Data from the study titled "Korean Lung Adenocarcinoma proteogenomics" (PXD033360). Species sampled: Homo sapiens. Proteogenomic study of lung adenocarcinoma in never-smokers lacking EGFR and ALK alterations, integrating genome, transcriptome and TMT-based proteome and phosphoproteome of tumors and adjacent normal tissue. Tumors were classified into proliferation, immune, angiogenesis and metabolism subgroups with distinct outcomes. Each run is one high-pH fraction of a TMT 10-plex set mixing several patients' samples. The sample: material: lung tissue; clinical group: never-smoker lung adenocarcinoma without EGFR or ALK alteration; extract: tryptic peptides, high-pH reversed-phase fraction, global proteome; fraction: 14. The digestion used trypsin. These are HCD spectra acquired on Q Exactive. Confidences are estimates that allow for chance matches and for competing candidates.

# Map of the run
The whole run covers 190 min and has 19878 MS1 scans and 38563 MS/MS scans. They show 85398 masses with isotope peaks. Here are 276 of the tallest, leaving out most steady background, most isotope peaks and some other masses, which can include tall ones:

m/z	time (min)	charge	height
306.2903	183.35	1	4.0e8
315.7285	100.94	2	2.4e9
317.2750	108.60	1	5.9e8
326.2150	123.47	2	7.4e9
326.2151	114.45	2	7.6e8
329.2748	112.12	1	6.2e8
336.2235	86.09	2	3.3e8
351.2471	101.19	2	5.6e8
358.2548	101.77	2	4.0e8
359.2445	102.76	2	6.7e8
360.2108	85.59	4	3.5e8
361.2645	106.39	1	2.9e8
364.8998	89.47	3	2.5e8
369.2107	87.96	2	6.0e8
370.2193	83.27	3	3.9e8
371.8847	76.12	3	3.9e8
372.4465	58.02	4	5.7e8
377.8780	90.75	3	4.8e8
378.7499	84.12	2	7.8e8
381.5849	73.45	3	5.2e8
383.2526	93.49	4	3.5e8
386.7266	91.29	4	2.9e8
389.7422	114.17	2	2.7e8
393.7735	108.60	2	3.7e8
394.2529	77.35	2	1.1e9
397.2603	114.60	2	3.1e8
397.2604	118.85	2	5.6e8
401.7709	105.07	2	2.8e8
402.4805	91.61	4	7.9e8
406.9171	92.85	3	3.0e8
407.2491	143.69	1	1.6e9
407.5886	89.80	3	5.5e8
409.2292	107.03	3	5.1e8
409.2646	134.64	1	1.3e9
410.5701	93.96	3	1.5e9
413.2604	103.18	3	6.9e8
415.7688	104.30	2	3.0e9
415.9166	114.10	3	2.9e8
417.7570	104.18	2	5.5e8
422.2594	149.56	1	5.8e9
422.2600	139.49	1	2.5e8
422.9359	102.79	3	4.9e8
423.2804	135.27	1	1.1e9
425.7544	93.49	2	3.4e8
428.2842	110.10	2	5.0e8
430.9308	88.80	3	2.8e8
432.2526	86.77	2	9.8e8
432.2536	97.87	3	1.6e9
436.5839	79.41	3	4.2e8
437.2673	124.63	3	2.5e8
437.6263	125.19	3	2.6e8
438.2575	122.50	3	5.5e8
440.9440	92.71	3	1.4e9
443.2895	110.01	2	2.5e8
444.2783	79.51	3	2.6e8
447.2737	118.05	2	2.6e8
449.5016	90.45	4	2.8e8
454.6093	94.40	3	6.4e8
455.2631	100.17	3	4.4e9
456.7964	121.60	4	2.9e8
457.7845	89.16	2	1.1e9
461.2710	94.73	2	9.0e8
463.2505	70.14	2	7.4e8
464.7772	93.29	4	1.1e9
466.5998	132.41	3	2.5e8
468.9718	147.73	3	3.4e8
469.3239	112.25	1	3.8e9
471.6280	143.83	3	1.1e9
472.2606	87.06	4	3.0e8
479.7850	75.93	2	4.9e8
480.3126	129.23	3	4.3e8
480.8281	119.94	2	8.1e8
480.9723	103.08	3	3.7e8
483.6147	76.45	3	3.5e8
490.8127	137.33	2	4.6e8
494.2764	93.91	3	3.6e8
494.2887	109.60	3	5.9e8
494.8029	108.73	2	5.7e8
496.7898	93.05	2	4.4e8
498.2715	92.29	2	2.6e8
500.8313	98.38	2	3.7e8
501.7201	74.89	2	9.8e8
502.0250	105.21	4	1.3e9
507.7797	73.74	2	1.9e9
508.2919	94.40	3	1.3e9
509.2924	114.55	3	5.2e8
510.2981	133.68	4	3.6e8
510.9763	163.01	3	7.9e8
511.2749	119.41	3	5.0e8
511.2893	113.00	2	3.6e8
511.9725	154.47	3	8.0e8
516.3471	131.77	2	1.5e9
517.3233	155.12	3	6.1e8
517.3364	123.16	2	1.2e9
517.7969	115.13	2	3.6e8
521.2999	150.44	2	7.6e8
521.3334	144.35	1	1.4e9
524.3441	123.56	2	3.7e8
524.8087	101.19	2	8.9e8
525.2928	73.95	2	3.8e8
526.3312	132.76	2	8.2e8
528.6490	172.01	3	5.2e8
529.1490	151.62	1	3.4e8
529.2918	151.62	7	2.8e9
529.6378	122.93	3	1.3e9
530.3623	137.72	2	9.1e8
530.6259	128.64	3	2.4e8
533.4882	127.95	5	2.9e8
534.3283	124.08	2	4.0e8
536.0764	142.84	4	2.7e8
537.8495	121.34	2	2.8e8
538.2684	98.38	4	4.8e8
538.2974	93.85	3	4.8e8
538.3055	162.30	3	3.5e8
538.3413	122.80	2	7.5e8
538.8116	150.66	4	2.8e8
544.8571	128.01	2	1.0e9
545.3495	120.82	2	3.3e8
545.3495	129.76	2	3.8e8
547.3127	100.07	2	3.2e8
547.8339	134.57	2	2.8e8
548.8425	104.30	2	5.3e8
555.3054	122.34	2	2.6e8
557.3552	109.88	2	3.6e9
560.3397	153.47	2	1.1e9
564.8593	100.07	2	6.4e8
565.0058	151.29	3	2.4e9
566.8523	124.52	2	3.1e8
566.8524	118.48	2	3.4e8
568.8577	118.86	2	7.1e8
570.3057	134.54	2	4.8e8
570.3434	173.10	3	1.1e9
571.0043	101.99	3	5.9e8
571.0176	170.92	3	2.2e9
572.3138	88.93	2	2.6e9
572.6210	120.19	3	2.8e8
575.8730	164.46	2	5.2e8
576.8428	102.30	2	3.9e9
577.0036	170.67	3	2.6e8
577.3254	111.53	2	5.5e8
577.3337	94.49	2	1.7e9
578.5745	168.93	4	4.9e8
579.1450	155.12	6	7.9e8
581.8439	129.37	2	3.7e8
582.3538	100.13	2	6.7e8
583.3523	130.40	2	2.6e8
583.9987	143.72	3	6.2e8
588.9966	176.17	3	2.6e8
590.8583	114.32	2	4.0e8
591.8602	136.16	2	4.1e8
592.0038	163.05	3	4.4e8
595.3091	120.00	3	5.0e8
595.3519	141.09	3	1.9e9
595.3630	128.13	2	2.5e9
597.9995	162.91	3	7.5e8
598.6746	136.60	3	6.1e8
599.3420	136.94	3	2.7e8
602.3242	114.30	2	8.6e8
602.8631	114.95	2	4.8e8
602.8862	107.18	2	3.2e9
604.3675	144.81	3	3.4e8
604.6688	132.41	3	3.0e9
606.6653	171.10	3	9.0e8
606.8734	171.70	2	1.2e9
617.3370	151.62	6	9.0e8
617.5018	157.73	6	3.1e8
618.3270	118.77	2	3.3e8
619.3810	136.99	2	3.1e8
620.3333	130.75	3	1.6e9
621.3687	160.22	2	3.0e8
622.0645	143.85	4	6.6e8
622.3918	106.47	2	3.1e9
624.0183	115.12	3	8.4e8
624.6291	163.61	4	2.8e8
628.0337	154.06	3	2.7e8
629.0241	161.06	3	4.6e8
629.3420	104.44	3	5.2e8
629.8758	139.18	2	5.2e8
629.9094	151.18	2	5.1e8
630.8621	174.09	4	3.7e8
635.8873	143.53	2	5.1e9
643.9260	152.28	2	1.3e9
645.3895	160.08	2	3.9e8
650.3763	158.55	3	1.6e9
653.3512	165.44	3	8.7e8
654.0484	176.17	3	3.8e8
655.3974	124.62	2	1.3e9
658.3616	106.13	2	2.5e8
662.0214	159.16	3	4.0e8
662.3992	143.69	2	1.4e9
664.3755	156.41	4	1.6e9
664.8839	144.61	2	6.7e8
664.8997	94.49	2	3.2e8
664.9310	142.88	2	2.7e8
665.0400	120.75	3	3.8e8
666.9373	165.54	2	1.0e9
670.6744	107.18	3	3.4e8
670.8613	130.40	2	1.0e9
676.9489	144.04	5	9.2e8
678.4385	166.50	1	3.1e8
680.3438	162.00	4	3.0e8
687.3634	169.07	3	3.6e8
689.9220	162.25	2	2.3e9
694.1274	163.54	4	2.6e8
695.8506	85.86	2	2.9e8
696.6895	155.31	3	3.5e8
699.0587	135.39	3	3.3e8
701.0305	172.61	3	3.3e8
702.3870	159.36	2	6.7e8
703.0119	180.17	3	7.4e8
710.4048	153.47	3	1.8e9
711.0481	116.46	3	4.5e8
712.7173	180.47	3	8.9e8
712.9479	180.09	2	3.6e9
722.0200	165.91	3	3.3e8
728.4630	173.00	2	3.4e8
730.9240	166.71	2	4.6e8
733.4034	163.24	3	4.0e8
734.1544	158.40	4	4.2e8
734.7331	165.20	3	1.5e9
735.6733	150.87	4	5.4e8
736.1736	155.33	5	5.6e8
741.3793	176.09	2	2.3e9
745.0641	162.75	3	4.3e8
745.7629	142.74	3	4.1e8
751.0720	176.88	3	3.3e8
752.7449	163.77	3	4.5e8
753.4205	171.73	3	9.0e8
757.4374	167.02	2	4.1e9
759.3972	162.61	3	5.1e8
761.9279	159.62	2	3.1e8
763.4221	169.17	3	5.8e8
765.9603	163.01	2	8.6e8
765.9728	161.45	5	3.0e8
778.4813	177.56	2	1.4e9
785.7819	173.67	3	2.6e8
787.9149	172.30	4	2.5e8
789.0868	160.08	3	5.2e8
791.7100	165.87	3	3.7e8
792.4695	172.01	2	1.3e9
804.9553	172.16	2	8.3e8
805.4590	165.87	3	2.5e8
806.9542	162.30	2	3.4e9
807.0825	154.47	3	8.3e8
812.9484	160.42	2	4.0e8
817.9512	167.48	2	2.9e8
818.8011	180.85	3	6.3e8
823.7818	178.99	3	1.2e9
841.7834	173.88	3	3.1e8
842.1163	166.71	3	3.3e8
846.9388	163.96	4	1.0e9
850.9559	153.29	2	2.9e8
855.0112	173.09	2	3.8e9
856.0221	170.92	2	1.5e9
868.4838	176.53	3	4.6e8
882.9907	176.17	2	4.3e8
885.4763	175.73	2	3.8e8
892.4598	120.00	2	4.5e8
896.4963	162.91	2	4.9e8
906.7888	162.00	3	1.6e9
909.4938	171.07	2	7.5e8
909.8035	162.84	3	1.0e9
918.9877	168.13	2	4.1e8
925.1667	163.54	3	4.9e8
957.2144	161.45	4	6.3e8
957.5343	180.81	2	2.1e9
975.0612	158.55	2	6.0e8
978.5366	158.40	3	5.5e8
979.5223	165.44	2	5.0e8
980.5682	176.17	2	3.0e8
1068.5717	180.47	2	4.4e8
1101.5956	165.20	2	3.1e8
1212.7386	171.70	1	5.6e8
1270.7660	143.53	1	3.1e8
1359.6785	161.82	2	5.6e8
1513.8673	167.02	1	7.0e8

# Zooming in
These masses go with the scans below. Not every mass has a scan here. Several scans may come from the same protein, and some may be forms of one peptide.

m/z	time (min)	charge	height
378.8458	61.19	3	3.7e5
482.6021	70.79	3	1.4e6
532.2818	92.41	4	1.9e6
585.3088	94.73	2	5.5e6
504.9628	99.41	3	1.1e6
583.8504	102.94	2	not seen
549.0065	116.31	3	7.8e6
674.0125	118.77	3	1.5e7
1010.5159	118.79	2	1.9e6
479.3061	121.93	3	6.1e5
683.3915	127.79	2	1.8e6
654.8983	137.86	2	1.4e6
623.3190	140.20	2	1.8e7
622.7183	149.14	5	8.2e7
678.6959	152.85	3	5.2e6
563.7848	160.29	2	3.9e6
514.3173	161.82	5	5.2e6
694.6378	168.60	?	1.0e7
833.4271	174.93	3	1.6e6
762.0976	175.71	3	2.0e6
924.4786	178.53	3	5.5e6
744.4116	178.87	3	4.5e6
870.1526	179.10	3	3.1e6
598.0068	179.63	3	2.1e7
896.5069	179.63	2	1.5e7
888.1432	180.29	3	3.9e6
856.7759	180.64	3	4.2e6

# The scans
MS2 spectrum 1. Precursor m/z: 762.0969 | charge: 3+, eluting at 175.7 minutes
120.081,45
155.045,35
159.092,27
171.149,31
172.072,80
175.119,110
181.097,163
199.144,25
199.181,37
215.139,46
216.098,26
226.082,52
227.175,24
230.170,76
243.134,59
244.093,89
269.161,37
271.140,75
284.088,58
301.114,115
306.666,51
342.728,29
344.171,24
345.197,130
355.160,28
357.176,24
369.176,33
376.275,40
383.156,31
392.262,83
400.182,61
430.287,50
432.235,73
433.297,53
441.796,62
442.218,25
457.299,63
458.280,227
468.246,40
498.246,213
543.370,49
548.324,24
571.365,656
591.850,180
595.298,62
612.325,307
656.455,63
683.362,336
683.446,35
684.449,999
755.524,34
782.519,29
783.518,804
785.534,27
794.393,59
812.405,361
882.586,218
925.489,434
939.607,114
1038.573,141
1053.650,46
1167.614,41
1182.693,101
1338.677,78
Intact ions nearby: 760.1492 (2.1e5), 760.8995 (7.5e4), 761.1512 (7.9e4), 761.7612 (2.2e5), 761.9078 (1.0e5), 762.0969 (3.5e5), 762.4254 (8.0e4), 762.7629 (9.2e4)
Candidate: [TMT6plex]-DILIVVGNEIIEAPM[Oxidation]AWR
Est. probability: 80%
Lower-ranked matches: [TMT6plex]-DILIVVGNEIIEAP[Oxidation]MAWR 10%
From: Glycine amidinotransferase, mitochondrial (GATM, P50440)
Annotated peaks under the best match: 175.12 y1 +R; 432.24 y3 +AW; 345.20 b1 +[TMT6plex]-D; 458.28 b2 +I; 571.37 b3 +L; 684.45 b4 +I; 783.52 b5 +V; 882.59 b6 +V; 939.61 b7 +G; 1053.65 b8 +N; 1182.69 b9 +E; 344.17 y2-NH3; 612.33 y5-CH4SO; 683.36 y6-CH4SO; 812.41 y7-CH4SO; 925.49 y8-CH4SO; 1038.57 y9-CH4SO; 1167.61 y10-CH4SO; 1338.68 y12-CH4SO; 430.29 a2; 543.37 a3; 656.46 a4; 755.52 a5; 171.15 VV-CO internal; 172.07 GN internal; 199.14 VV internal; 199.18 IL-CO internal; 215.14 EI-CO internal; 216.10 NE-CO internal; 226.08 NE-H2O internal; 227.18 IL internal; 243.13 EI internal; 244.09 NE internal; 271.14 VGN internal; 301.11 GNE internal; 357.18 NEI internal; 400.18 VGNE internal; 159.09 imm(W); 230.17 intact tag

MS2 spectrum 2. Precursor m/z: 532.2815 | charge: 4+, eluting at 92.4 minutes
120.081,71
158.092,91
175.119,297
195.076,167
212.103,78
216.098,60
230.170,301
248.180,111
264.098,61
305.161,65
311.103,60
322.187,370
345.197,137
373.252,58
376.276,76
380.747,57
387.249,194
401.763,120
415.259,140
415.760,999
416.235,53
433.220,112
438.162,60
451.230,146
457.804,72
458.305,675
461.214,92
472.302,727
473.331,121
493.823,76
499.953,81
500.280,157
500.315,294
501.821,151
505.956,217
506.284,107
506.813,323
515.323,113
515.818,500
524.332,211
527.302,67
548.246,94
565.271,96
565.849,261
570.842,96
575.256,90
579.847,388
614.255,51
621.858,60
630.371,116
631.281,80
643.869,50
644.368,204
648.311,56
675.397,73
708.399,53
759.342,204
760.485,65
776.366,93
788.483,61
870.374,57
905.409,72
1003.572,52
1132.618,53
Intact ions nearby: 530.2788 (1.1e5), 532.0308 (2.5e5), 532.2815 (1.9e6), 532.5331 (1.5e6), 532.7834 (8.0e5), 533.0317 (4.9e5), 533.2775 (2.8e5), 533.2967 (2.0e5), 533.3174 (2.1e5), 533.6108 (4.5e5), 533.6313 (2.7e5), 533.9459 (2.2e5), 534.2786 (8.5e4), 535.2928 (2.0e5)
Candidate: [TMT6plex]-DAK[TMT6plex]GISQEQMQEFR as its M+1 isotope
Est. probability: 95%
From: Alpha-actinin-4 (ACTN4, O43707)
Annotated peaks: 175.12 y1 +R; 322.19 y2 +F; 451.23 y3 +E; 548.25 y8^2; 648.31 y10^2 +IS; 345.20 b1 +[TMT6plex]-D; 416.24 b2 +A; 387.25 b3^2 +K[TMT6plex]; 415.76 b4^2 +G; 472.30 b5^2 +I; 515.82 b6^2 +S; 579.85 b7^2 +Q; 644.37 b8^2 +E; 708.40 b9^2 +Q; 158.09 y1-NH3; 305.16 y2-NH3; 433.22 y3-H2O; 506.81 b6-H2O^2; 570.84 b7-H2O^2; 216.10 SQ internal; 120.08 imm(F); 230.17 intact tag

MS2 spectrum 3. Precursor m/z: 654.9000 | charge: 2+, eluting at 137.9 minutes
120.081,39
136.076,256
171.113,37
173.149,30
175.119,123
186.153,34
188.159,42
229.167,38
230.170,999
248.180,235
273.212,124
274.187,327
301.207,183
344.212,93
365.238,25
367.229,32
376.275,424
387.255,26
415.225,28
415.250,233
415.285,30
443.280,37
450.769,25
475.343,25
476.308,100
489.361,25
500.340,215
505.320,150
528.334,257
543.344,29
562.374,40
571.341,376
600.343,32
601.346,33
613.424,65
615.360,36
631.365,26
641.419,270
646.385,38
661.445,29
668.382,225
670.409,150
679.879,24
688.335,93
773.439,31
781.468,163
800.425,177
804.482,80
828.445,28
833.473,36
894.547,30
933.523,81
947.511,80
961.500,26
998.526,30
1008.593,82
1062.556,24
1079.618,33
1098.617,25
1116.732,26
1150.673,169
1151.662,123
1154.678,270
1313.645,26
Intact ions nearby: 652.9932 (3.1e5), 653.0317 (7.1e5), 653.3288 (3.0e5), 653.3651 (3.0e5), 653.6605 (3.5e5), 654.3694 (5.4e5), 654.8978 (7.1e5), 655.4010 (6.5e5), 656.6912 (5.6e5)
Candidate: [TMT6plex]-ANLLYEK[TMT6plex]
Est. probability: 99%
From: Proteasome subunit beta type-3 (PSMB3, P49720)
Annotated peaks: 376.28 y1 +K[TMT6plex]; 505.32 y2 +E; 668.38 y3 +Y; 781.47 y4 +L; 894.55 y5 +L; 1008.59 y6 +N; 301.21 b1 +[TMT6plex]-A; 415.25 b2 +N; 528.33 b3 +L; 641.42 b4 +L; 804.48 b5 +Y; 933.52 b6 +E; 273.21 a1; 387.26 a2; 500.34 a3; 613.42 a4; 646.39 precursor-NH3^2; 136.08 imm(Y); 230.17 intact tag

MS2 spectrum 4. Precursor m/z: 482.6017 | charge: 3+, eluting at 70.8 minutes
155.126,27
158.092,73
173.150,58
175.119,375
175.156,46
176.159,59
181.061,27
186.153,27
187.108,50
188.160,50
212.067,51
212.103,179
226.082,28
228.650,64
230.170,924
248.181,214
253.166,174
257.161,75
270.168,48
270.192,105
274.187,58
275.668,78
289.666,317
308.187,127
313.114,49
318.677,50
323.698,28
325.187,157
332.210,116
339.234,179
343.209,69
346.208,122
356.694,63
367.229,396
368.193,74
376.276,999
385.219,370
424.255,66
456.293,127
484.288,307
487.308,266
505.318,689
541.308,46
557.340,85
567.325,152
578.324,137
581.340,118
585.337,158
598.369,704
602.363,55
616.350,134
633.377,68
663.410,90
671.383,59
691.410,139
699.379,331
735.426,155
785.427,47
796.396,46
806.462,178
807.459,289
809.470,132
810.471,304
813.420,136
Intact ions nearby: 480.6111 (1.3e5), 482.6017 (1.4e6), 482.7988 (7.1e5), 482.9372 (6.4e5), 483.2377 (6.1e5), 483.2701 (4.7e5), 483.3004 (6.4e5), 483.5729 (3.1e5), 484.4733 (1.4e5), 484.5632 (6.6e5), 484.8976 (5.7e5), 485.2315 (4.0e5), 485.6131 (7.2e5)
Candidate: IRDVTNNQEK[TMT6plex]
Est. probability: 99%
From: Exosome complex exonuclease RRP44 (DIS3, Q9Y2L1)
Annotated peaks: 376.28 y1 +K[TMT6plex]; 505.32 y2 +E; 253.17 y2^2; 633.38 y3 +Q; 270.19 b2 +IR; 385.22 b3 +D; 484.29 b4 +V; 585.34 b5 +T; 699.38 b6 +N; 813.42 b7 +N; 487.31 y2-H2O; 616.35 y3-NH3; 308.19 y3-H2O^2; 368.19 b3-NH3; 567.33 b5-H2O; 796.40 b7-NH3; 456.29 a4; 557.34 a5; 671.38 a6; 785.43 a7; 230.17 intact tag

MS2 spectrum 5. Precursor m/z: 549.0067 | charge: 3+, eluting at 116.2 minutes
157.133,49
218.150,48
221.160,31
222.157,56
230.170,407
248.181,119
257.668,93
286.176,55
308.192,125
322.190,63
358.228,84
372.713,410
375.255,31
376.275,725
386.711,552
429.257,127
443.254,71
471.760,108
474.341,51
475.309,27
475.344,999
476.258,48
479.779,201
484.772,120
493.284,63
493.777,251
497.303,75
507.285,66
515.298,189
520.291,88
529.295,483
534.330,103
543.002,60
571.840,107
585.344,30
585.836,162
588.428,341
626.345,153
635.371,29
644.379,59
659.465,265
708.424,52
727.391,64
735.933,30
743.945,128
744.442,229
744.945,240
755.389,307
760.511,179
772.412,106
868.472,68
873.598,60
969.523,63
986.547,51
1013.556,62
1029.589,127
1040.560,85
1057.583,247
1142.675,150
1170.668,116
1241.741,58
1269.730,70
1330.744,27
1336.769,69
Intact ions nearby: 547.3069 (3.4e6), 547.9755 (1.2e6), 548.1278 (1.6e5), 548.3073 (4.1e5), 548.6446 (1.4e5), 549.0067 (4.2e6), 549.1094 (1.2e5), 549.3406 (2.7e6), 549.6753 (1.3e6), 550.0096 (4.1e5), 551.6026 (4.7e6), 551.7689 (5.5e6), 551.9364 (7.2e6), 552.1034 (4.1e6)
Candidate: [TMT6plex]-QREEITAIVK[TMT6plex]
Est. probability: 99%
From: Arf-GAP with Rho-GAP domain, ANK repeat and PH domain-containing protein 1 (ARAP1, Q96P48)
Annotated peaks: 376.28 y1 +K[TMT6plex]; 475.34 y2 +V; 588.43 y3 +I; 659.47 y4 +A; 760.51 y5 +T; 873.60 y6 +I; 358.23 b1 +[TMT6plex]-Q; 257.67 b2^2 +R; 322.19 b3^2 +E; 772.41 b4 +E; 386.71 b4^2; 443.25 b5^2 +I; 986.55 b6 +T; 493.78 b6^2; 1057.58 b7 +A; 529.30 b7^2; 1170.67 b8 +I; 585.84 b8^2; 1269.73 b9 +V; 635.37 b9^2; 497.30 b2-NH3; 626.35 b3-NH3; 755.39 b4-NH3; 868.47 b5-NH3; 969.52 b6-NH3; 484.77 b6-H2O^2; 1040.56 b7-NH3; 520.29 b7-H2O^2; 1029.59 a7; 1142.68 a8; 1241.74 a9; 543.00 precursor-H2O^3; 286.18 ITA internal; 230.17 intact tag

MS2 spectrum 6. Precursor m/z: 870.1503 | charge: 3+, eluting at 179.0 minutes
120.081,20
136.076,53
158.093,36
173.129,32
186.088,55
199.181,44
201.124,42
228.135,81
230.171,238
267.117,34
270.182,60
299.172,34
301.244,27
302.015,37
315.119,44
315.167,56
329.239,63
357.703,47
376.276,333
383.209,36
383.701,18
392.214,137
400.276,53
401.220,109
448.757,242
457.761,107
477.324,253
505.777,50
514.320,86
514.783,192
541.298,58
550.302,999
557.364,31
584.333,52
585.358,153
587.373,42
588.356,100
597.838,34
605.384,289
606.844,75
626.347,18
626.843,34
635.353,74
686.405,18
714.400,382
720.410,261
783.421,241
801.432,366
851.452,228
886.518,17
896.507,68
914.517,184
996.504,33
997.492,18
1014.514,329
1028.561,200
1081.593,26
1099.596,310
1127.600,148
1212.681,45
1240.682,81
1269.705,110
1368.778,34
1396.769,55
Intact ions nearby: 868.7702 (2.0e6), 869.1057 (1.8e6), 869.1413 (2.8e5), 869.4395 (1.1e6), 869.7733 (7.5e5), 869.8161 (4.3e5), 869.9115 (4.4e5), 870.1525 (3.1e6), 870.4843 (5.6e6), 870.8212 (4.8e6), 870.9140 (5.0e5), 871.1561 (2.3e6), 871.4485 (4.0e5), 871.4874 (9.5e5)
Candidate: [TMT6plex]-VANAESLNAIGVLIYMDQTK[TMT6plex]
Est. probability: 99%
From: Transferrin receptor protein 1 (TFRC, P02786)
Annotated peaks: 376.28 y1 +K[TMT6plex]; 477.32 y2 +T; 605.38 y3 +Q; 720.41 y4 +D; 851.45 y5 +M; 1014.51 y6 +Y; 1127.60 y7 +I; 1240.68 y8 +L; 1396.77 y10 +GV; 329.24 b1 +[TMT6plex]-V; 400.28 b2 +A; 514.32 b3 +N; 585.36 b4 +A; 714.40 b5 +E; 801.43 b6 +S; 914.52 b7 +L; 1028.56 b8 +N; 1099.60 b9 +A; 1212.68 b10 +I; 1269.71 b11 +G; 1368.78 b12 +V; 587.37 y3-H2O; 588.36 y3-NH3; 996.50 y6-H2O; 997.49 y6-NH3; 783.42 b6-H2O; 896.51 b7-H2O; 1081.59 b9-H2O; 301.24 a1; 557.36 a4; 686.41 a5; 886.52 a7; 158.09 AN-CO internal; 173.13 SL-CO internal; 186.09 AN internal; 201.12 SL internal; 228.14 LN internal; 270.18 IGV internal; 299.17 LNA internal; 315.17 SLN internal; 136.08 imm(Y); 230.17 intact tag

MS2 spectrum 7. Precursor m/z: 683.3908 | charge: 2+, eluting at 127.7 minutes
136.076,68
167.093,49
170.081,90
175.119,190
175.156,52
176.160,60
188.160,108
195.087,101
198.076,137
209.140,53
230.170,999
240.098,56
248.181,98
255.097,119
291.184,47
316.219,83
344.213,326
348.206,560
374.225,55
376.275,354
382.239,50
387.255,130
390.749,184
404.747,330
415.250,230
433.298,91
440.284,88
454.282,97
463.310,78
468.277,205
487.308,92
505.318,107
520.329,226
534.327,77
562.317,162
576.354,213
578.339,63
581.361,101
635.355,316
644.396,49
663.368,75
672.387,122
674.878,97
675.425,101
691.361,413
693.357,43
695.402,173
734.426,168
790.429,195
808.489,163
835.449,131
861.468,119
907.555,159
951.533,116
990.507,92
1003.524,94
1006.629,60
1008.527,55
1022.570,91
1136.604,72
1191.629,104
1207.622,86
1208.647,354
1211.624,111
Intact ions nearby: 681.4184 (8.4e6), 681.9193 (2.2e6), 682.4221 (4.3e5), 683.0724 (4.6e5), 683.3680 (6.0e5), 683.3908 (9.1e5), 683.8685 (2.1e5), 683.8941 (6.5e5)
Candidate: [TMT6plex]-NAFEVAEK[TMT6plex]
Est. probability: 99%
From: Alpha-actinin-4 (ACTN4, O43707)
Annotated peaks: 376.28 y1 +K[TMT6plex]; 505.32 y2 +E; 576.35 y3 +A; 675.43 y4 +V; 951.53 y6 +FE; 1022.57 y7 +A; 344.21 b1 +[TMT6plex]-N; 415.25 b2 +A; 562.32 b3 +F; 691.36 b4 +E; 790.43 b5 +V; 861.47 b6 +A; 990.51 b7 +E; 487.31 y2-H2O; 316.22 a1; 387.26 a2; 534.33 a3; 663.37 a4; 674.88 precursor-NH3^2; 230.17 intact tag

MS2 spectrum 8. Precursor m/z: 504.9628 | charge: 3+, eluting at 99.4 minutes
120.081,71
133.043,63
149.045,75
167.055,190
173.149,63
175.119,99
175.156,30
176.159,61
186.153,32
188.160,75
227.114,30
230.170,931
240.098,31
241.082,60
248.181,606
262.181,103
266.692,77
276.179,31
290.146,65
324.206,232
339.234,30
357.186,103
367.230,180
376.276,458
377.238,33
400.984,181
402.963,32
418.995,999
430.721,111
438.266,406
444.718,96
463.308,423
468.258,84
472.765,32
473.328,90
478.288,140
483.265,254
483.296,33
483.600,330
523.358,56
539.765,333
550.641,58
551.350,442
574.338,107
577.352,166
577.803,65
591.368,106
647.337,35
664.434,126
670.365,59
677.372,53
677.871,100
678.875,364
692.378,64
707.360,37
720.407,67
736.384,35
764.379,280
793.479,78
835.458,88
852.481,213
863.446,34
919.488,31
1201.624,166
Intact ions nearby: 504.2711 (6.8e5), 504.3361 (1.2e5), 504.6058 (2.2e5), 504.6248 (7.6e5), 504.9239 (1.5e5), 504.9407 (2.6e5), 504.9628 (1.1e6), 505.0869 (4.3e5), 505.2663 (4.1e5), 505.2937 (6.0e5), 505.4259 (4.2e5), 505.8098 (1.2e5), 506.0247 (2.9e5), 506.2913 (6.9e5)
Candidate: [TMT6plex]-HALLEEQSK[TMT6plex]
Est. probability: 99%
From: Alpha-actinin-4 (ACTN4, O43707)
Annotated peaks: 376.28 y1 +K[TMT6plex]; 463.31 y2 +S; 591.37 y3 +Q; 720.41 y4 +E; 367.23 b1 +[TMT6plex]-H; 438.27 b2 +A; 551.35 b3 +L; 276.18 b3^2; 664.43 b4 +L; 793.48 b5 +E; 574.34 y3-NH3; 472.77 y6-H2O^2; 339.23 a1; 523.36 a3; 230.17 intact tag

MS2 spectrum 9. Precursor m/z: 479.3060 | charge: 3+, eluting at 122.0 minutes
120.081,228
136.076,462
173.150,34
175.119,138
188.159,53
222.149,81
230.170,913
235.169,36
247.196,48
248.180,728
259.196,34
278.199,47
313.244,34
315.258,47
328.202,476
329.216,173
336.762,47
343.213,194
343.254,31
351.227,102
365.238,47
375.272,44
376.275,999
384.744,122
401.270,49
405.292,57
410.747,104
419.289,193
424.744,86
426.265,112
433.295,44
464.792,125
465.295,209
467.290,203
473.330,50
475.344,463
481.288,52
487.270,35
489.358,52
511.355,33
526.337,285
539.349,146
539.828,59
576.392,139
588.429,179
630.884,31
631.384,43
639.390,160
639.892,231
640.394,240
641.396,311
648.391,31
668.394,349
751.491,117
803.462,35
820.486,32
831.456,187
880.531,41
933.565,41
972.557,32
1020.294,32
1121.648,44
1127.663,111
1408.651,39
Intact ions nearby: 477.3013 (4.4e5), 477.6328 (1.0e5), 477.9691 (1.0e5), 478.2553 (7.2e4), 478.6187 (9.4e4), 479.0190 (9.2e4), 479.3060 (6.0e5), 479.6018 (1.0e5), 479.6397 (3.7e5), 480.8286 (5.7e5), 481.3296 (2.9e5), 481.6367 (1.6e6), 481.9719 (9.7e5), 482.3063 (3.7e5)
Candidate: [TMT6plex]-GRIEYLVK[TMT6plex]
Est. probability: 95%
From: Chromobox protein homolog 6 (CBX6, O95503)
Annotated peaks: 376.28 y1 +K[TMT6plex]; 475.34 y2 +V; 588.43 y3 +L; 751.49 y4 +Y; 880.53 y5 +E; 222.15 b2^2 +[TMT6plex]-GR; 343.21 b4^2 +IE; 424.74 b5^2 +Y; 481.29 b6^2 +L; 426.27 b2-NH3; 539.35 b3-NH3; 668.39 b4-NH3; 831.46 b5-NH3; 259.20 a1; 136.08 imm(Y); 230.17 intact tag

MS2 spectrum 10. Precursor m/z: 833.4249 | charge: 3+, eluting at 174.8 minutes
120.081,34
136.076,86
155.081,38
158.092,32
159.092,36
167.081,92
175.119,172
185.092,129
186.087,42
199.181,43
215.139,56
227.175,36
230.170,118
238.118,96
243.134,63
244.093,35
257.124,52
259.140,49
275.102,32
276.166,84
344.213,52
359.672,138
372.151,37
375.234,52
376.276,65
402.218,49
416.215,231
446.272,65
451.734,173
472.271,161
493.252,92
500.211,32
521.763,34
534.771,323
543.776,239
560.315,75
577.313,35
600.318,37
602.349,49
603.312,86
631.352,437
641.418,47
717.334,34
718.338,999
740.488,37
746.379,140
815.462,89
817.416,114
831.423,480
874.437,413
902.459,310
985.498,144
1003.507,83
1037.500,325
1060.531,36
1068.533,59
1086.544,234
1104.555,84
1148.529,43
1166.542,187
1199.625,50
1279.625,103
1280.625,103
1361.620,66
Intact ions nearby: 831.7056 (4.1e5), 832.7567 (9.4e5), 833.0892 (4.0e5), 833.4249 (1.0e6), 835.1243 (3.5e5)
Candidate: [TMT6plex]-NQMDIATTLLEYGADANAVTR as its M+2 isotope
Est. probability: 99%
From: Ankyrin-3 (ANK3, Q12955)
Annotated peaks: 175.12 y1 +R; 276.17 y2 +T; 375.23 y3 +V; 446.27 y4 +A; 560.32 y5 +N; 631.35 y6 +A; 746.38 y7 +D; 817.42 y8 +A; 874.44 y9 +G; 1037.50 y10 +Y; 1166.54 y11 +E; 1279.63 y12 +L; 344.21 b1 +[TMT6plex]-N; 472.27 b2 +Q; 603.31 b3 +M; 718.34 b4 +D; 831.42 b5 +I; 902.46 b6 +A; 1003.51 b7 +T; 1104.56 b8 +T; 158.09 y1-NH3; 259.14 y2-NH3; 1148.53 y11-H2O; 985.50 b7-H2O; 1086.54 b8-H2O; 1199.63 b9-H2O; 186.09 AN internal; 199.18 LL-CO internal; 215.14 TL internal; 227.18 LL internal; 243.13 LE internal; 244.09 GAD internal; 257.12 ANA internal; 372.15 ADAN internal; 136.08 imm(Y); 230.17 intact tag; 1280.63 y12 M+1

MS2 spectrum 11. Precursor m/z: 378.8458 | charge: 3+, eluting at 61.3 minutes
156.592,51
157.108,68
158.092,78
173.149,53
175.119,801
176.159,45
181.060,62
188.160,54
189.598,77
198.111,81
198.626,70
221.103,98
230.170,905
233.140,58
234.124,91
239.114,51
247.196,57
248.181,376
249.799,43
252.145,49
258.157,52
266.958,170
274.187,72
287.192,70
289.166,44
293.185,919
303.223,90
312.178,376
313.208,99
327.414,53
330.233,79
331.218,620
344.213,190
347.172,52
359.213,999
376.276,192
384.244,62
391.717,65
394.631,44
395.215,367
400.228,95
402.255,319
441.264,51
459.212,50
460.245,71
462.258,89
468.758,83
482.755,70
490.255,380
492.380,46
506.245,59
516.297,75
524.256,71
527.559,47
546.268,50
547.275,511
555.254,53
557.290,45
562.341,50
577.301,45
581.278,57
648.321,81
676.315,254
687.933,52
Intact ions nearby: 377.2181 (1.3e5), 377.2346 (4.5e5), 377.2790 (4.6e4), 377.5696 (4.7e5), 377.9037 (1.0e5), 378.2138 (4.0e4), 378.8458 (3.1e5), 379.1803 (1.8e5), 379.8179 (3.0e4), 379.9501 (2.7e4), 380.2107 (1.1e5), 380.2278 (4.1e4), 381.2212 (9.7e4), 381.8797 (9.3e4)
Candidate: [TMT6plex]-EMGEM[Oxidation]HR
Est. probability: 99%
From: Epithelial cell adhesion molecule (EPCAM, P16422)
Annotated peaks: 175.12 y1 +R; 312.18 y2 +H; 156.59 y2^2; 459.21 y3 +M[Oxidation]; 359.21 b1 +[TMT6plex]-E; 490.26 b2 +M; 547.28 b3 +G; 676.32 b4 +E; 157.11 y1-H2O; 158.09 y1-NH3; 395.22 y3-CH4SO; 524.26 y4-CH4SO; 581.28 y5-CH4SO; 331.22 a1; 462.26 a2; 648.32 a4; 230.17 intact tag

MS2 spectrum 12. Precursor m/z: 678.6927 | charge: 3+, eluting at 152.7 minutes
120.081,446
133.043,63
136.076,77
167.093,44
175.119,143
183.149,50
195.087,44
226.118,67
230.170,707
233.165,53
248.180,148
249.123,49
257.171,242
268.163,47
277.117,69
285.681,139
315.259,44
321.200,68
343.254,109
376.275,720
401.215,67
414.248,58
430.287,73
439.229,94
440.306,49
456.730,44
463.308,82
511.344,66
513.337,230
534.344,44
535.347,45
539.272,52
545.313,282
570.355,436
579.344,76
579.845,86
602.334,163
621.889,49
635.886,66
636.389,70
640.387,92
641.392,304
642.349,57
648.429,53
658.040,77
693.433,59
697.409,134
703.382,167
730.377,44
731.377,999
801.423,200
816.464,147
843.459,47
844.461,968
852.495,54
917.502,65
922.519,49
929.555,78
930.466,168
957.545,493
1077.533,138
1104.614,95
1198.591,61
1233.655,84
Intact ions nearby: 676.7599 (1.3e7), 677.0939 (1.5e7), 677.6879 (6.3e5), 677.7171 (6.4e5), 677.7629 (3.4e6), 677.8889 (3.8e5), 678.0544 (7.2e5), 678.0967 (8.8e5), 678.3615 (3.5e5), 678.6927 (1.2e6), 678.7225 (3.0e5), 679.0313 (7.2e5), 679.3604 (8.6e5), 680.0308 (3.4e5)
Candidate: [TMT6plex]-LSDGELLFEC[Carbamidomethyl]AGHK[TMT6plex]
Est. probability: 99%
From: Angio-associated migratory cell protein (AAMP, Q13685)
Annotated peaks: 376.28 y1 +K[TMT6plex]; 513.34 y2 +H; 257.17 y2^2; 570.36 y3 +G; 285.68 y3^2; 641.39 y4 +A; 321.20 y4^2; 801.42 y5 +C[Carbamidomethyl]; 401.22 y5^2; 930.47 y6 +E; 1077.53 y7 +F; 539.27 y7^2; 343.25 b1 +[TMT6plex]-L; 430.29 b2 +S; 545.31 b3 +D; 602.33 b4 +G; 731.38 b5 +E; 844.46 b6 +L; 957.55 b7 +L; 1104.61 b8 +F; 1233.66 b9 +E; 456.73 y6-H2O^2; 315.26 a1; 703.38 a5; 816.46 a6; 929.56 a7; 167.09 GH-CO internal; 195.09 GH internal; 249.12 FE-CO internal; 277.12 FE internal; 120.08 imm(F); 133.04 imm(C(cam)); 230.17 intact tag

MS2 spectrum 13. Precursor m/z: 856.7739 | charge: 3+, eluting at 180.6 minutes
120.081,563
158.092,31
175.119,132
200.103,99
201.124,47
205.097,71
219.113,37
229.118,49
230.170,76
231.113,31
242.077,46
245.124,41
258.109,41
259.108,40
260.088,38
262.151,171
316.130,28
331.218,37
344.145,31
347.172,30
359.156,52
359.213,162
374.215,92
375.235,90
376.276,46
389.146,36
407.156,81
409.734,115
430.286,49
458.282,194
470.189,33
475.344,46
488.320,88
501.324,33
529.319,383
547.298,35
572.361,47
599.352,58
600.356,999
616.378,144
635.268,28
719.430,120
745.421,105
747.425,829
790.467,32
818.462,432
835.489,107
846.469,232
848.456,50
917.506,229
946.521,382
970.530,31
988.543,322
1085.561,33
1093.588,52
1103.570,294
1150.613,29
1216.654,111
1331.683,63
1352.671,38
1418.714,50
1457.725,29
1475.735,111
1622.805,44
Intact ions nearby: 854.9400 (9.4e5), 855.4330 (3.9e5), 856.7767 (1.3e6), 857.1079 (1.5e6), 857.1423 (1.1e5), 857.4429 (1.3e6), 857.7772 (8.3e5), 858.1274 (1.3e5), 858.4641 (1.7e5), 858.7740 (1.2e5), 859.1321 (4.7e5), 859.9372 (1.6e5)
Candidate: [TMT6plex]-EVAAFAQFGSDLDAATQ[Deamidated]QLLSR
Est. probability: 98%
From: ATP synthase F(1) complex subunit alpha, mitochondrial (ATP5F1A, P25705)
Annotated peaks: 175.12 y1 +R; 262.15 y2 +S; 375.24 y3 +L; 488.32 y4 +L; 616.38 y5 +Q; 745.42 y6 +Q[Deamidated]; 846.47 y7 +T; 917.51 y8 +A; 988.54 y9 +A; 1103.57 y10 +D; 1216.65 y11 +L; 1331.68 y12 +D; 1418.71 y13 +S; 1475.74 y14 +G; 1622.81 y15 +F; 359.21 b1 +[TMT6plex]-E; 458.28 b2 +V; 529.32 b3 +A; 600.36 b4 +A; 747.43 b5 +F; 818.46 b6 +A; 946.52 b7 +Q; 1093.59 b8 +F; 1150.61 b9 +G; 1352.67 b11 +SD; 158.09 y1-NH3; 245.12 y2-NH3; 599.35 y5-NH3; 970.53 y9-H2O; 1085.56 y10-H2O; 1457.73 y14-H2O; 331.22 a1; 430.29 a2; 501.32 a3; 572.36 a4; 719.43 a5; 790.47 a6; 200.10 AQ internal; 201.12 LS internal; 205.10 FG internal; 219.11 AF internal; 229.12 DL internal; 242.08 GSD-H2O internal; 258.11 Q[Deamidated]Q internal; 260.09 GSD internal; 344.15 DLD internal; 347.17 FAQ internal; 359.16 TQ[Deamidated]Q internal; 407.16 FGSD internal; 120.08 imm(F); 230.17 intact tag

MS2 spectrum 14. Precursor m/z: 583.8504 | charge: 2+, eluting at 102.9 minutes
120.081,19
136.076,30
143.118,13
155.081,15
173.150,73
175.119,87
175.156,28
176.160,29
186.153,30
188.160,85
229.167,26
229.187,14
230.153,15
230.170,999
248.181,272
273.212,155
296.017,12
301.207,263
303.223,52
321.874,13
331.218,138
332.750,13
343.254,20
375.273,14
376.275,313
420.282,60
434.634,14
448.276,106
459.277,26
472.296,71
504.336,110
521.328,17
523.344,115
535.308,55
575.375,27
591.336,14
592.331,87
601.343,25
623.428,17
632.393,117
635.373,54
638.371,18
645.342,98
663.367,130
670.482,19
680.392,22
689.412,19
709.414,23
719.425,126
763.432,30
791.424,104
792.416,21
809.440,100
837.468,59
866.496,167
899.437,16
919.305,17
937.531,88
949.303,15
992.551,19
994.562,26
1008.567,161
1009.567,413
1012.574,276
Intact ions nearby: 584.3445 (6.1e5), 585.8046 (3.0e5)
Candidate: [TMT6plex]-AFSGAQK[TMT6plex]
Est. probability: 99%
From: Alpha-actinin-4 (ACTN4, O43707) (or a close relative)
Annotated peaks: 376.28 y1 +K[TMT6plex]; 504.34 y2 +Q; 575.38 y3 +A; 632.39 y4 +G; 719.43 y5 +S; 866.50 y6 +F; 301.21 b1 +[TMT6plex]-A; 448.28 b2 +F; 535.31 b3 +S; 592.33 b4 +G; 663.37 b5 +A; 791.42 b6 +Q; 273.21 a1; 420.28 a2; 635.37 a5; 763.43 a6; 120.08 imm(F); 230.17 intact tag

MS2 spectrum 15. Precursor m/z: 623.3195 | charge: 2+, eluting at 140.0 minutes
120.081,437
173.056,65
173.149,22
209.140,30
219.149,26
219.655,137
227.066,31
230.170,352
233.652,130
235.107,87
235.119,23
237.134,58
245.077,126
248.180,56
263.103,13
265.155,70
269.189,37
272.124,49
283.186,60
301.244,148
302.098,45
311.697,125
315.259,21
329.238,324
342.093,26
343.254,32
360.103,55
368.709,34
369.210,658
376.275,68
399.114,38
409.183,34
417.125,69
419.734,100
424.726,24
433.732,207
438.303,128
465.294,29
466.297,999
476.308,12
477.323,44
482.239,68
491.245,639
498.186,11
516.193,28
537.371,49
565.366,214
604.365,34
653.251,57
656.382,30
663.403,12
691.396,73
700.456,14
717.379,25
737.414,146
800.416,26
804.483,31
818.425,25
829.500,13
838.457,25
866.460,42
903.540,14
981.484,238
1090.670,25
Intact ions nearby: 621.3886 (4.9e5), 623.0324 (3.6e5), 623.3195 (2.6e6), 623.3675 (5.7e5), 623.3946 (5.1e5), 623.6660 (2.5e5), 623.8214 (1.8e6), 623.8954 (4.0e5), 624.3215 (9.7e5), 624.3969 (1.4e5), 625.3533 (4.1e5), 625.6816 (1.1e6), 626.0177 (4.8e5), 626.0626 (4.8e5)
Candidate: no peptide assigned

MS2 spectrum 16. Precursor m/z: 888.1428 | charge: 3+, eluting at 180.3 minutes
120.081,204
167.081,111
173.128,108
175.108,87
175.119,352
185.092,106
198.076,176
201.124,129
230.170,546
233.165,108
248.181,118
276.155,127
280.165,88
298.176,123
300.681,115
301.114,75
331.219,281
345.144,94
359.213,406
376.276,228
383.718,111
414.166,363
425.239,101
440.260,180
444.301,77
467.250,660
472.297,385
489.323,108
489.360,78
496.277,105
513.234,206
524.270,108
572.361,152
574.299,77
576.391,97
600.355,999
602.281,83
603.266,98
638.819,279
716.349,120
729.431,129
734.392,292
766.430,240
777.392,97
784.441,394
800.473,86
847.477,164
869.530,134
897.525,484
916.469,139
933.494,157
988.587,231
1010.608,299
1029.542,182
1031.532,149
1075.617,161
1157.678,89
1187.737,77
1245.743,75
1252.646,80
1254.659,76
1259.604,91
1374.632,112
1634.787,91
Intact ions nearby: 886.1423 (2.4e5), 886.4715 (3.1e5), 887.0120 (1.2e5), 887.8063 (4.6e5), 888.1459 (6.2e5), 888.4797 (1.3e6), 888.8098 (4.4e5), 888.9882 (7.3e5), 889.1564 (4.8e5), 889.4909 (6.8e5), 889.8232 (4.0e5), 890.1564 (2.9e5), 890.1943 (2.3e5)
Candidate: [TMT6plex]-ELQPSIIFIDEVDSLLC[Carbamidomethyl]ERR as its M+1 isotope
Est. probability: 99%
From: Spastin (SPAST, Q9UBP0)
Annotated peaks: 175.12 y1 +R; 331.22 y2 +R; 933.49 y7; 467.25 y7^2; 574.30 y9^2 +VD; 638.82 y10^2 +E; 1031.53 y17^2; 359.21 b1 +[TMT6plex]-E; 472.30 b2 +L; 600.36 b3 +Q; 784.44 b5 +PS; 897.53 b6 +I; 1010.61 b7 +I; 1157.68 b8 +F; 602.28 y4-H2O; 603.27 y4-NH3; 716.35 y5-NH3; 916.47 y7-NH3; 1259.60 y10-NH3; 1374.63 y11-NH3; 1634.79 y13-NH3; 766.43 b5-H2O; 444.30 a2; 572.36 a3; 869.53 a6; 167.08 PS-H2O internal; 173.13 SI-CO internal; 185.09 PS internal; 201.12 SI internal; 280.17 PSI-H2O internal; 298.18 PSI internal; 120.08 imm(F); 230.17 intact tag

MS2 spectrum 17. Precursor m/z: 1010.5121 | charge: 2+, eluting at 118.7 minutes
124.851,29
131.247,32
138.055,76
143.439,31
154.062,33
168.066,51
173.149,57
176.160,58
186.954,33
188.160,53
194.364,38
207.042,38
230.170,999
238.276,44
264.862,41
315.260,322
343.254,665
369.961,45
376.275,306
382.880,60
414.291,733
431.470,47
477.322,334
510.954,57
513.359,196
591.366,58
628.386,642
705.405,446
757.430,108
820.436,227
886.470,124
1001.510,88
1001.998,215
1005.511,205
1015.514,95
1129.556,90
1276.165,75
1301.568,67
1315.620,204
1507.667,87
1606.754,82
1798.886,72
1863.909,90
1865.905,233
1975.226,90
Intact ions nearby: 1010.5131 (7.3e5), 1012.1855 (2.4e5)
Candidate: [TMT6plex]-LAVDEEENADNNTK[TMT6plex]
Est. probability: 99%
From: Transferrin receptor protein 1 (TFRC, P02786)
Annotated peaks: 376.28 y1 +K[TMT6plex]; 477.32 y2 +T; 591.37 y3 +N; 705.41 y4 +N; 820.44 y5 +D; 1005.51 y7 +NA; 1507.67 y11; 343.25 b1 +[TMT6plex]-L; 414.29 b2 +A; 513.36 b3 +V; 628.39 b4 +D; 757.43 b5 +E; 886.47 b6 +E; 1015.51 b7 +E; 1129.56 b8 +N; 1315.62 b10 +AD; 315.26 a1; 1001.51 precursor-H2O^2; 1002.00 precursor-NH3^2; 230.17 intact tag

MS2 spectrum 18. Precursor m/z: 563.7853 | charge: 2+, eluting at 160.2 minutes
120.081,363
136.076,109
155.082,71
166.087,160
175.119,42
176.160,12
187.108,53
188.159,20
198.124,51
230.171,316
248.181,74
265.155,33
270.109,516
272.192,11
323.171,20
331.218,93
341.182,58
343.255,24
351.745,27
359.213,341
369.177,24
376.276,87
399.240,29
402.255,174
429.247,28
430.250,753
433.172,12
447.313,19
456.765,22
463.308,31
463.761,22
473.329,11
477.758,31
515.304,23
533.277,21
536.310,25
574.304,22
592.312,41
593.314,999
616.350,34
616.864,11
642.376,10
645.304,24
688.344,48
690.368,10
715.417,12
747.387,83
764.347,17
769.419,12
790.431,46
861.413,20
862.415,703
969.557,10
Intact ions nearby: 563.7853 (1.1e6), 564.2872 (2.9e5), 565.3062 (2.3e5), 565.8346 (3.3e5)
Candidate: [TMT6plex]-EAYPGDVF
Est. probability: 99%
From: ATP synthase F(1) complex subunit alpha, mitochondrial (ATP5F1A, P25705)
Annotated peaks: 166.09 y1 +F; 265.16 y2 +V; 359.21 b1 +[TMT6plex]-E; 430.25 b2 +A; 593.31 b3 +Y; 690.37 b4 +P; 747.39 b5 +G; 862.42 b6 +D; 331.22 a1; 402.26 a2; 155.08 PG internal; 270.11 PGD internal; 369.18 PGDV internal; 433.17 YPGD internal; 120.08 imm(F); 136.08 imm(Y); 230.17 intact tag

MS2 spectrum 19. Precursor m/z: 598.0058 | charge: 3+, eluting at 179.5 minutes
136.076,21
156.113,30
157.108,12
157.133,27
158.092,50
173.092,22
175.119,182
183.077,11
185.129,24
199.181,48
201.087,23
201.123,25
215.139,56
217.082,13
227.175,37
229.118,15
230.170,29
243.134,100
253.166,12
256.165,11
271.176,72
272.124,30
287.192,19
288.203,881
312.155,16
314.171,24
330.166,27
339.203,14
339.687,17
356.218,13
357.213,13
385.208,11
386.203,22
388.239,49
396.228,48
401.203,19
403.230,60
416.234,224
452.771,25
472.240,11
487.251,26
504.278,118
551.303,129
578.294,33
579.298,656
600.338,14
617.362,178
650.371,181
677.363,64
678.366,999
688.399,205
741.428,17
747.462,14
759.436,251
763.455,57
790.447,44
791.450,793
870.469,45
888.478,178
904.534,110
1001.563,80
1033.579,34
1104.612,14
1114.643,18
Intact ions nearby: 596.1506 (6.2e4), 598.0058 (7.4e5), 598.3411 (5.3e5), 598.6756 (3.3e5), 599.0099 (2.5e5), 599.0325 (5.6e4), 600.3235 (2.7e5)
Candidate: [TMT6plex]-GEYVLLEAALTDLR
Est. probability: 99%
From: Sushi domain-containing protein 2 (SUSD2, Q9UGT4)
Annotated peaks: 175.12 y1 +R; 288.20 y2 +L; 403.23 y3 +D; 504.28 y4 +T; 617.36 y5 +L; 688.40 y6 +A; 759.44 y7 +A; 888.48 y8 +E; 1001.56 y9 +L; 1114.64 y10 +L; 287.19 b1 +[TMT6plex]-G; 416.23 b2 +E; 579.30 b3 +Y; 678.37 b4 +V; 791.45 b5 +L; 904.53 b6 +L; 1033.58 b7 +E; 1104.61 b8 +A; 157.11 y1-H2O; 158.09 y1-NH3; 271.18 y2-NH3; 386.20 y3-NH3; 487.25 y4-NH3; 600.34 y5-NH3; 741.43 y7-H2O; 870.47 y8-H2O; 388.24 a2; 551.30 a3; 650.37 a4; 763.46 a5; 157.13 AL-CO internal; 173.09 EA-CO internal; 183.08 EA-H2O internal; 185.13 AL internal; 199.18 LL-CO internal; 201.09 EA internal; 201.12 DL-CO internal; 215.14 LT internal; 217.08 TD internal; 227.18 LL internal; 229.12 DL internal; 243.13 LE internal; 256.17 AAL internal; 272.12 EAA internal; 312.16 LTD-H2O internal; 314.17 LEA internal; 330.17 LTD internal; 356.22 LLE internal; 357.21 AALT internal; 385.21 LEAA internal; 401.20 ALTD internal; 136.08 imm(Y); 230.17 intact tag

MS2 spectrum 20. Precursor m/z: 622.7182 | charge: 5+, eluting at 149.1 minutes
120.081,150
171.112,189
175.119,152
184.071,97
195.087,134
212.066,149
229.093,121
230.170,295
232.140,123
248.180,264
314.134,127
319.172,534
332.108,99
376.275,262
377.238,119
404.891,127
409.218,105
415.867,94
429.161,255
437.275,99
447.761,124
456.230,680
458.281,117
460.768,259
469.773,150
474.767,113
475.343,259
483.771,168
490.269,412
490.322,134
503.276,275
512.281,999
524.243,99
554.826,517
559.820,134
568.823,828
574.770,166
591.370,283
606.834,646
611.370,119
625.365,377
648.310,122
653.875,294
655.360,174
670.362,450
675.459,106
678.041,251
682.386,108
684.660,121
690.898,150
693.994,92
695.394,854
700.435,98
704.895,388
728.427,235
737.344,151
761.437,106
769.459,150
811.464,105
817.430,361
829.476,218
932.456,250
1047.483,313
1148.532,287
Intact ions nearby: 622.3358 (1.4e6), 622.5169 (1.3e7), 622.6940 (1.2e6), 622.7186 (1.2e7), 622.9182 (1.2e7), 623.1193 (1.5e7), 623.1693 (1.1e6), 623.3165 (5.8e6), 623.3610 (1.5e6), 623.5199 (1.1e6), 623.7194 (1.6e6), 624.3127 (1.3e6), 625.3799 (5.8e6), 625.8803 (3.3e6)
Candidate: [TMT6plex]-FLTHTHGLLGTLNNDPTDDFTLHSGR as its M+1 isotope
Est. probability: 60%
Lower-ranked matches: [TMT6plex]-FLTHTHGLLGTLNN[Deamidated]DPTDDFTLHSGR 20%; [TMT6plex]-FLTHTHGLLGTLN[Deamidated]NDPTDDFTLHSGR 20%
From: Sushi domain-containing protein 2 (SUSD2, Q9UGT4)
Annotated peaks under the best match: 175.12 y1 +R; 232.14 y2 +G; 319.17 y3 +S; 456.23 y4 +H; 670.36 y6 +TL; 817.43 y7 +F; 409.22 y7^2; 932.46 y8 +D; 1047.48 y9 +D; 524.24 y9^2; 1148.53 y10 +T; 574.77 y10^2; 415.87 y11^3 +P; 377.24 b1 +[TMT6plex]-F; 490.32 b2 +L; 591.37 b3 +T; 728.43 b4 +H; 829.48 b5 +T; 483.77 b6^2 +H; 512.28 b7^2 +G; 568.82 b8^2 +L; 625.37 b9^2 +L; 653.88 b10^2 +G; 811.46 b5-H2O; 474.77 b6-H2O^2; 503.28 b7-H2O^2; 559.82 b8-H2O^2; 695.39 b11-H2O^2; 700.44 a4; 171.11 GL internal; 195.09 HG internal; 229.09 NN internal; 314.13 DPT internal; 332.11 TDD internal; 429.16 DPTD internal; 120.08 imm(F); 230.17 intact tag

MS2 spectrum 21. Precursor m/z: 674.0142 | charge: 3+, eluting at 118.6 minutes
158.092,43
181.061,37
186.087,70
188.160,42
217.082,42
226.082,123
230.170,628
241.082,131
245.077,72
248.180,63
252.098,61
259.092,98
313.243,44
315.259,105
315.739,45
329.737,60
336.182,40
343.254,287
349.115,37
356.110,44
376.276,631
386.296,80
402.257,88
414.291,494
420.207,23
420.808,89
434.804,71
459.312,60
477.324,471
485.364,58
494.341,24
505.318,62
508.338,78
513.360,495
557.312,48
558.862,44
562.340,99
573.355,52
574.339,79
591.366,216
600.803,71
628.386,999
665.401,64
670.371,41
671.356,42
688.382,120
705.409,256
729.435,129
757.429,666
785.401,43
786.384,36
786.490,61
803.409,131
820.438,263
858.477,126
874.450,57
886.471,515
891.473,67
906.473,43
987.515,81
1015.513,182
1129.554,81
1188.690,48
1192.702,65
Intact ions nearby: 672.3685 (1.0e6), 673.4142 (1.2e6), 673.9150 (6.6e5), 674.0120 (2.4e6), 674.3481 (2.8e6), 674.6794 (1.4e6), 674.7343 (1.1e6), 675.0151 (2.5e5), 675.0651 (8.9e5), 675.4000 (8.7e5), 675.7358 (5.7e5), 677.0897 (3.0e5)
The same neutral mass as scan 17, in a different charge state and at about the same time. Shared peaks include scan 17's b6, b7, b8, y1, y2, y3, y4 and y5.
Candidate: [TMT6plex]-LAVDEEENADNNTK[TMT6plex]
Est. probability: 99%
From: Transferrin receptor protein 1 (TFRC, P02786)
Annotated peaks: 376.28 y1 +K[TMT6plex]; 477.32 y2 +T; 591.37 y3 +N; 705.41 y4 +N; 820.44 y5 +D; 891.47 y6 +A; 343.25 b1 +[TMT6plex]-L; 414.29 b2 +A; 513.36 b3 +V; 628.39 b4 +D; 757.43 b5 +E; 886.47 b6 +E; 1015.51 b7 +E; 1129.55 b8 +N; 459.31 y2-H2O; 573.36 y3-H2O; 574.34 y3-NH3; 688.38 y4-NH3; 803.41 y5-NH3; 874.45 y6-NH3; 315.26 a1; 386.30 a2; 485.36 a3; 729.44 a5; 858.48 a6; 987.52 a7; 158.09 NA-CO internal; 186.09 NA internal; 217.08 DE-CO internal; 241.08 EE-H2O internal; 245.08 DE internal; 259.09 EE internal; 230.17 intact tag

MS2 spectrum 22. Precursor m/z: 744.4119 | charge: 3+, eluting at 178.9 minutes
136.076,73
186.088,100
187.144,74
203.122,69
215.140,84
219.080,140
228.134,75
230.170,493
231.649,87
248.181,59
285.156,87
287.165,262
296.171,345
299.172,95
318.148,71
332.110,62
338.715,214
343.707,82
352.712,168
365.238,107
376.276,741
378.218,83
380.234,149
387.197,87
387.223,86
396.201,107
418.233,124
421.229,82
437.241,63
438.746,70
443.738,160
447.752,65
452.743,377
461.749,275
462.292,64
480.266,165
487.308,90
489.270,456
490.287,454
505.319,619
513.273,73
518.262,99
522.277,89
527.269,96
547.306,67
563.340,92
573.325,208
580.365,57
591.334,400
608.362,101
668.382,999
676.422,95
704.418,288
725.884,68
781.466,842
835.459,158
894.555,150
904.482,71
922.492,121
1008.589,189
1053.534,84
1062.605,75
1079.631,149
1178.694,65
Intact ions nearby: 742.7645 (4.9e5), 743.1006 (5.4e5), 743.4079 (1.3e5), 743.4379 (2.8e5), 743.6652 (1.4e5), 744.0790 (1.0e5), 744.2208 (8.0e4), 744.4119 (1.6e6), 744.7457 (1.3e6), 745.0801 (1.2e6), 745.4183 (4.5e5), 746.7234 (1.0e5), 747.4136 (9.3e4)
Against scan 3, the neutral mass is about 922.43 Da heavier. Shared peaks include that scan's y1, y2, y3, y4, y5 and y6.
Candidate: [TMT6plex]-PYTLMSMVANLLYEK[TMT6plex]
Est. probability: 99%
From: Proteasome subunit beta type-3 (PSMB3, P49720)
Annotated peaks: 376.28 y1 +K[TMT6plex]; 505.32 y2 +E; 668.38 y3 +Y; 781.47 y4 +L; 894.56 y5 +L; 1008.59 y6 +N; 1079.63 y7 +A; 1178.69 y8 +V; 490.29 b2 +[TMT6plex]-PY; 591.33 b3 +T; 704.42 b4 +L; 835.46 b5 +M; 922.49 b6 +S; 1053.53 b7 +M; 487.31 y2-H2O; 1062.61 y7-NH3; 573.33 b3-H2O; 904.48 b6-H2O; 462.29 a2; 563.34 a3; 676.42 a4; 186.09 AN internal; 187.14 TL-CO internal; 215.14 TL internal; 219.08 MS internal; 228.13 NL internal; 285.16 VAN internal; 299.17 ANL internal; 318.15 SMV internal; 136.08 imm(Y); 230.17 intact tag

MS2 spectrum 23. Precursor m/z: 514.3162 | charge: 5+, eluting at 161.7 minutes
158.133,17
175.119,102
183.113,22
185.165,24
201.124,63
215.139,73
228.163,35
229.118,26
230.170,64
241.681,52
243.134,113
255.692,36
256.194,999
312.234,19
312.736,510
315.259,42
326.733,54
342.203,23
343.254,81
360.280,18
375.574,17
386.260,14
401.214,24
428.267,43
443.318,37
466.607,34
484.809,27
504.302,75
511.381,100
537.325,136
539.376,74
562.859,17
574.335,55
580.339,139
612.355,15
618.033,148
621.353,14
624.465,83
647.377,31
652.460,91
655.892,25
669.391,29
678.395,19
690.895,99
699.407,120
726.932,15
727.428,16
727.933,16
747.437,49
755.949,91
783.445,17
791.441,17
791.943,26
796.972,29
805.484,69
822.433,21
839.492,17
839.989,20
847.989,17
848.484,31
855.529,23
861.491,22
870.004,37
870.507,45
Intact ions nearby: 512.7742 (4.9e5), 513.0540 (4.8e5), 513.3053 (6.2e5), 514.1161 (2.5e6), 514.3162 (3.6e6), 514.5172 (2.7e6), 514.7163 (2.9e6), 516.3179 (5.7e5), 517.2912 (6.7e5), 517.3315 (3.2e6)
Candidate: [TMT6plex]-LM[Oxidation]LLLEVISGERLPK[TMT6plex]PER
Est. probability: 90%
From: Alpha-actinin-4 (ACTN4, O43707)
Annotated peaks: 175.12 y1 +R; 401.21 y3 +PE; 855.53 y5 +PK[TMT6plex]; 428.27 y5^2; 484.81 y6^2 +L; 562.86 y7^2 +R; 375.57 y7^3; 655.89 y9^2 +GE; 699.41 y10^2 +S; 466.61 y10^3; 755.95 y11^2 +I; 504.30 y11^3; 805.48 y12^2 +V; 537.33 y12^3; 870.00 y13^2 +E; 580.34 y13^3; 618.03 y14^3 +L; 343.25 b1 +[TMT6plex]-L; 647.38 y9-NH3^2; 690.90 y10-NH3^2; 747.44 y11-NH3^2; 796.97 y12-NH3^2; 861.49 y13-NH3^2; 539.38 b3-CH4SO; 652.46 b4-CH4SO; 315.26 a1; 342.20 LEV internal; 230.17 intact tag; 870.51 y13^2 M+1

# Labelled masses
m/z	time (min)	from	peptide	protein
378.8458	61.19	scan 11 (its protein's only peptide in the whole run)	[TMT6plex]-EMGEM[Oxidation]HR	EPCAM (rests on one peptide)
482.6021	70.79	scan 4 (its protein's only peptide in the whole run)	IRDVTNNQEK[TMT6plex]	DIS3 (rests on one peptide)
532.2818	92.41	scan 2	[TMT6plex]-DAK[TMT6plex]GISQEQMQEFR as its M+1 isotope	ACTN4
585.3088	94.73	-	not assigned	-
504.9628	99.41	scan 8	[TMT6plex]-HALLEEQSK[TMT6plex]	ACTN4
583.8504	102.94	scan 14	[TMT6plex]-AFSGAQK[TMT6plex]	ACTN4 (or a close relative)
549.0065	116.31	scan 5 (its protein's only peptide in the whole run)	[TMT6plex]-QREEITAIVK[TMT6plex]	ARAP1 (rests on one peptide)
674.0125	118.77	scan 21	[TMT6plex]-LAVDEEENADNNTK[TMT6plex]	TFRC
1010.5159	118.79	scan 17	[TMT6plex]-LAVDEEENADNNTK[TMT6plex]	TFRC
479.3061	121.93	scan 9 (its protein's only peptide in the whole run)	[TMT6plex]-GRIEYLVK[TMT6plex]	CBX6 (rests on one peptide)
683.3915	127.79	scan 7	[TMT6plex]-NAFEVAEK[TMT6plex]	ACTN4
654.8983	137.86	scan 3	[TMT6plex]-ANLLYEK[TMT6plex]	PSMB3
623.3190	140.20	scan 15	not assigned	-
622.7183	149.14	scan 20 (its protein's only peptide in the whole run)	[TMT6plex]-FLTHTHGLLGTLNNDPTDDFTLHSGR as its M+1 isotope (uncertain)	SUSD2 (rests on one peptide)
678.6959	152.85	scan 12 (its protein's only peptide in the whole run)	[TMT6plex]-LSDGELLFEC[Carbamidomethyl]AGHK[TMT6plex]	AAMP (rests on one peptide)
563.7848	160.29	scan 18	[TMT6plex]-EAYPGDVF	ATP5F1A
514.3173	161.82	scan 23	[TMT6plex]-LM[Oxidation]LLLEVISGERLPK[TMT6plex]PER	ACTN4
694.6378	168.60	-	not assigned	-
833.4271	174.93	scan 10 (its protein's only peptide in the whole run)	[TMT6plex]-NQMDIATTLLEYGADANAVTR as its M+2 isotope	ANK3 (rests on one peptide)
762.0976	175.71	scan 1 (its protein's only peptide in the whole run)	[TMT6plex]-DILIVVGNEIIEAPM[Oxidation]AWR (site uncertain)	GATM (rests on one peptide)
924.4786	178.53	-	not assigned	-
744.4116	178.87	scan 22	[TMT6plex]-PYTLMSMVANLLYEK[TMT6plex]	PSMB3
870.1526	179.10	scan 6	[TMT6plex]-VANAESLNAIGVLIYMDQTK[TMT6plex]	TFRC
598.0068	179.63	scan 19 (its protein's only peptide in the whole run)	[TMT6plex]-GEYVLLEAALTDLR	SUSD2 (rests on one peptide)
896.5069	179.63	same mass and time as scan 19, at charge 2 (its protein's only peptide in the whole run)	[TMT6plex]-GEYVLLEAALTDLR	SUSD2 (rests on one peptide)
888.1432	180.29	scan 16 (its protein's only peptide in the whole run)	[TMT6plex]-ELQPSIIFIDEVDSLLC[Carbamidomethyl]ERR as its M+1 isotope	SPAST (rests on one peptide)
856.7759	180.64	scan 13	[TMT6plex]-EVAAFAQFGSDLDAATQ[Deamidated]QLLSR	ATP5F1A

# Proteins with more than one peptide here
- Scans 2, 7, 8, 14 and 23: 5 peptides of Alpha-actinin-4 (ACTN4, O43707). These scans cover residues 84-101, 226-233, 267-273, 635-643 and 758-771 of its 911 residues. 1 of the peptides could also come from a close relative.
- Scans 3 and 22: 2 peptides of Proteasome subunit beta type-3 (PSMB3, P49720). These scans cover residues 84-98 of its 205 residues.
- Scans 6, 17 and 21: 2 peptides of Transferrin receptor protein 1 (TFRC, P02786). These scans cover residues 40-53 and 268-287 of its 760 residues.
- Scans 13 and 18: 2 peptides of ATP synthase F(1) complex subunit alpha, mitochondrial (ATP5F1A, P25705). These scans cover residues 335-342 and 442-463 of its 553 residues.
- Scans 19 and 20: 2 peptides of Sushi domain-containing protein 2 (SUSD2, Q9UGT4). These scans cover residues 469-482 and 588-613 of its 822 residues.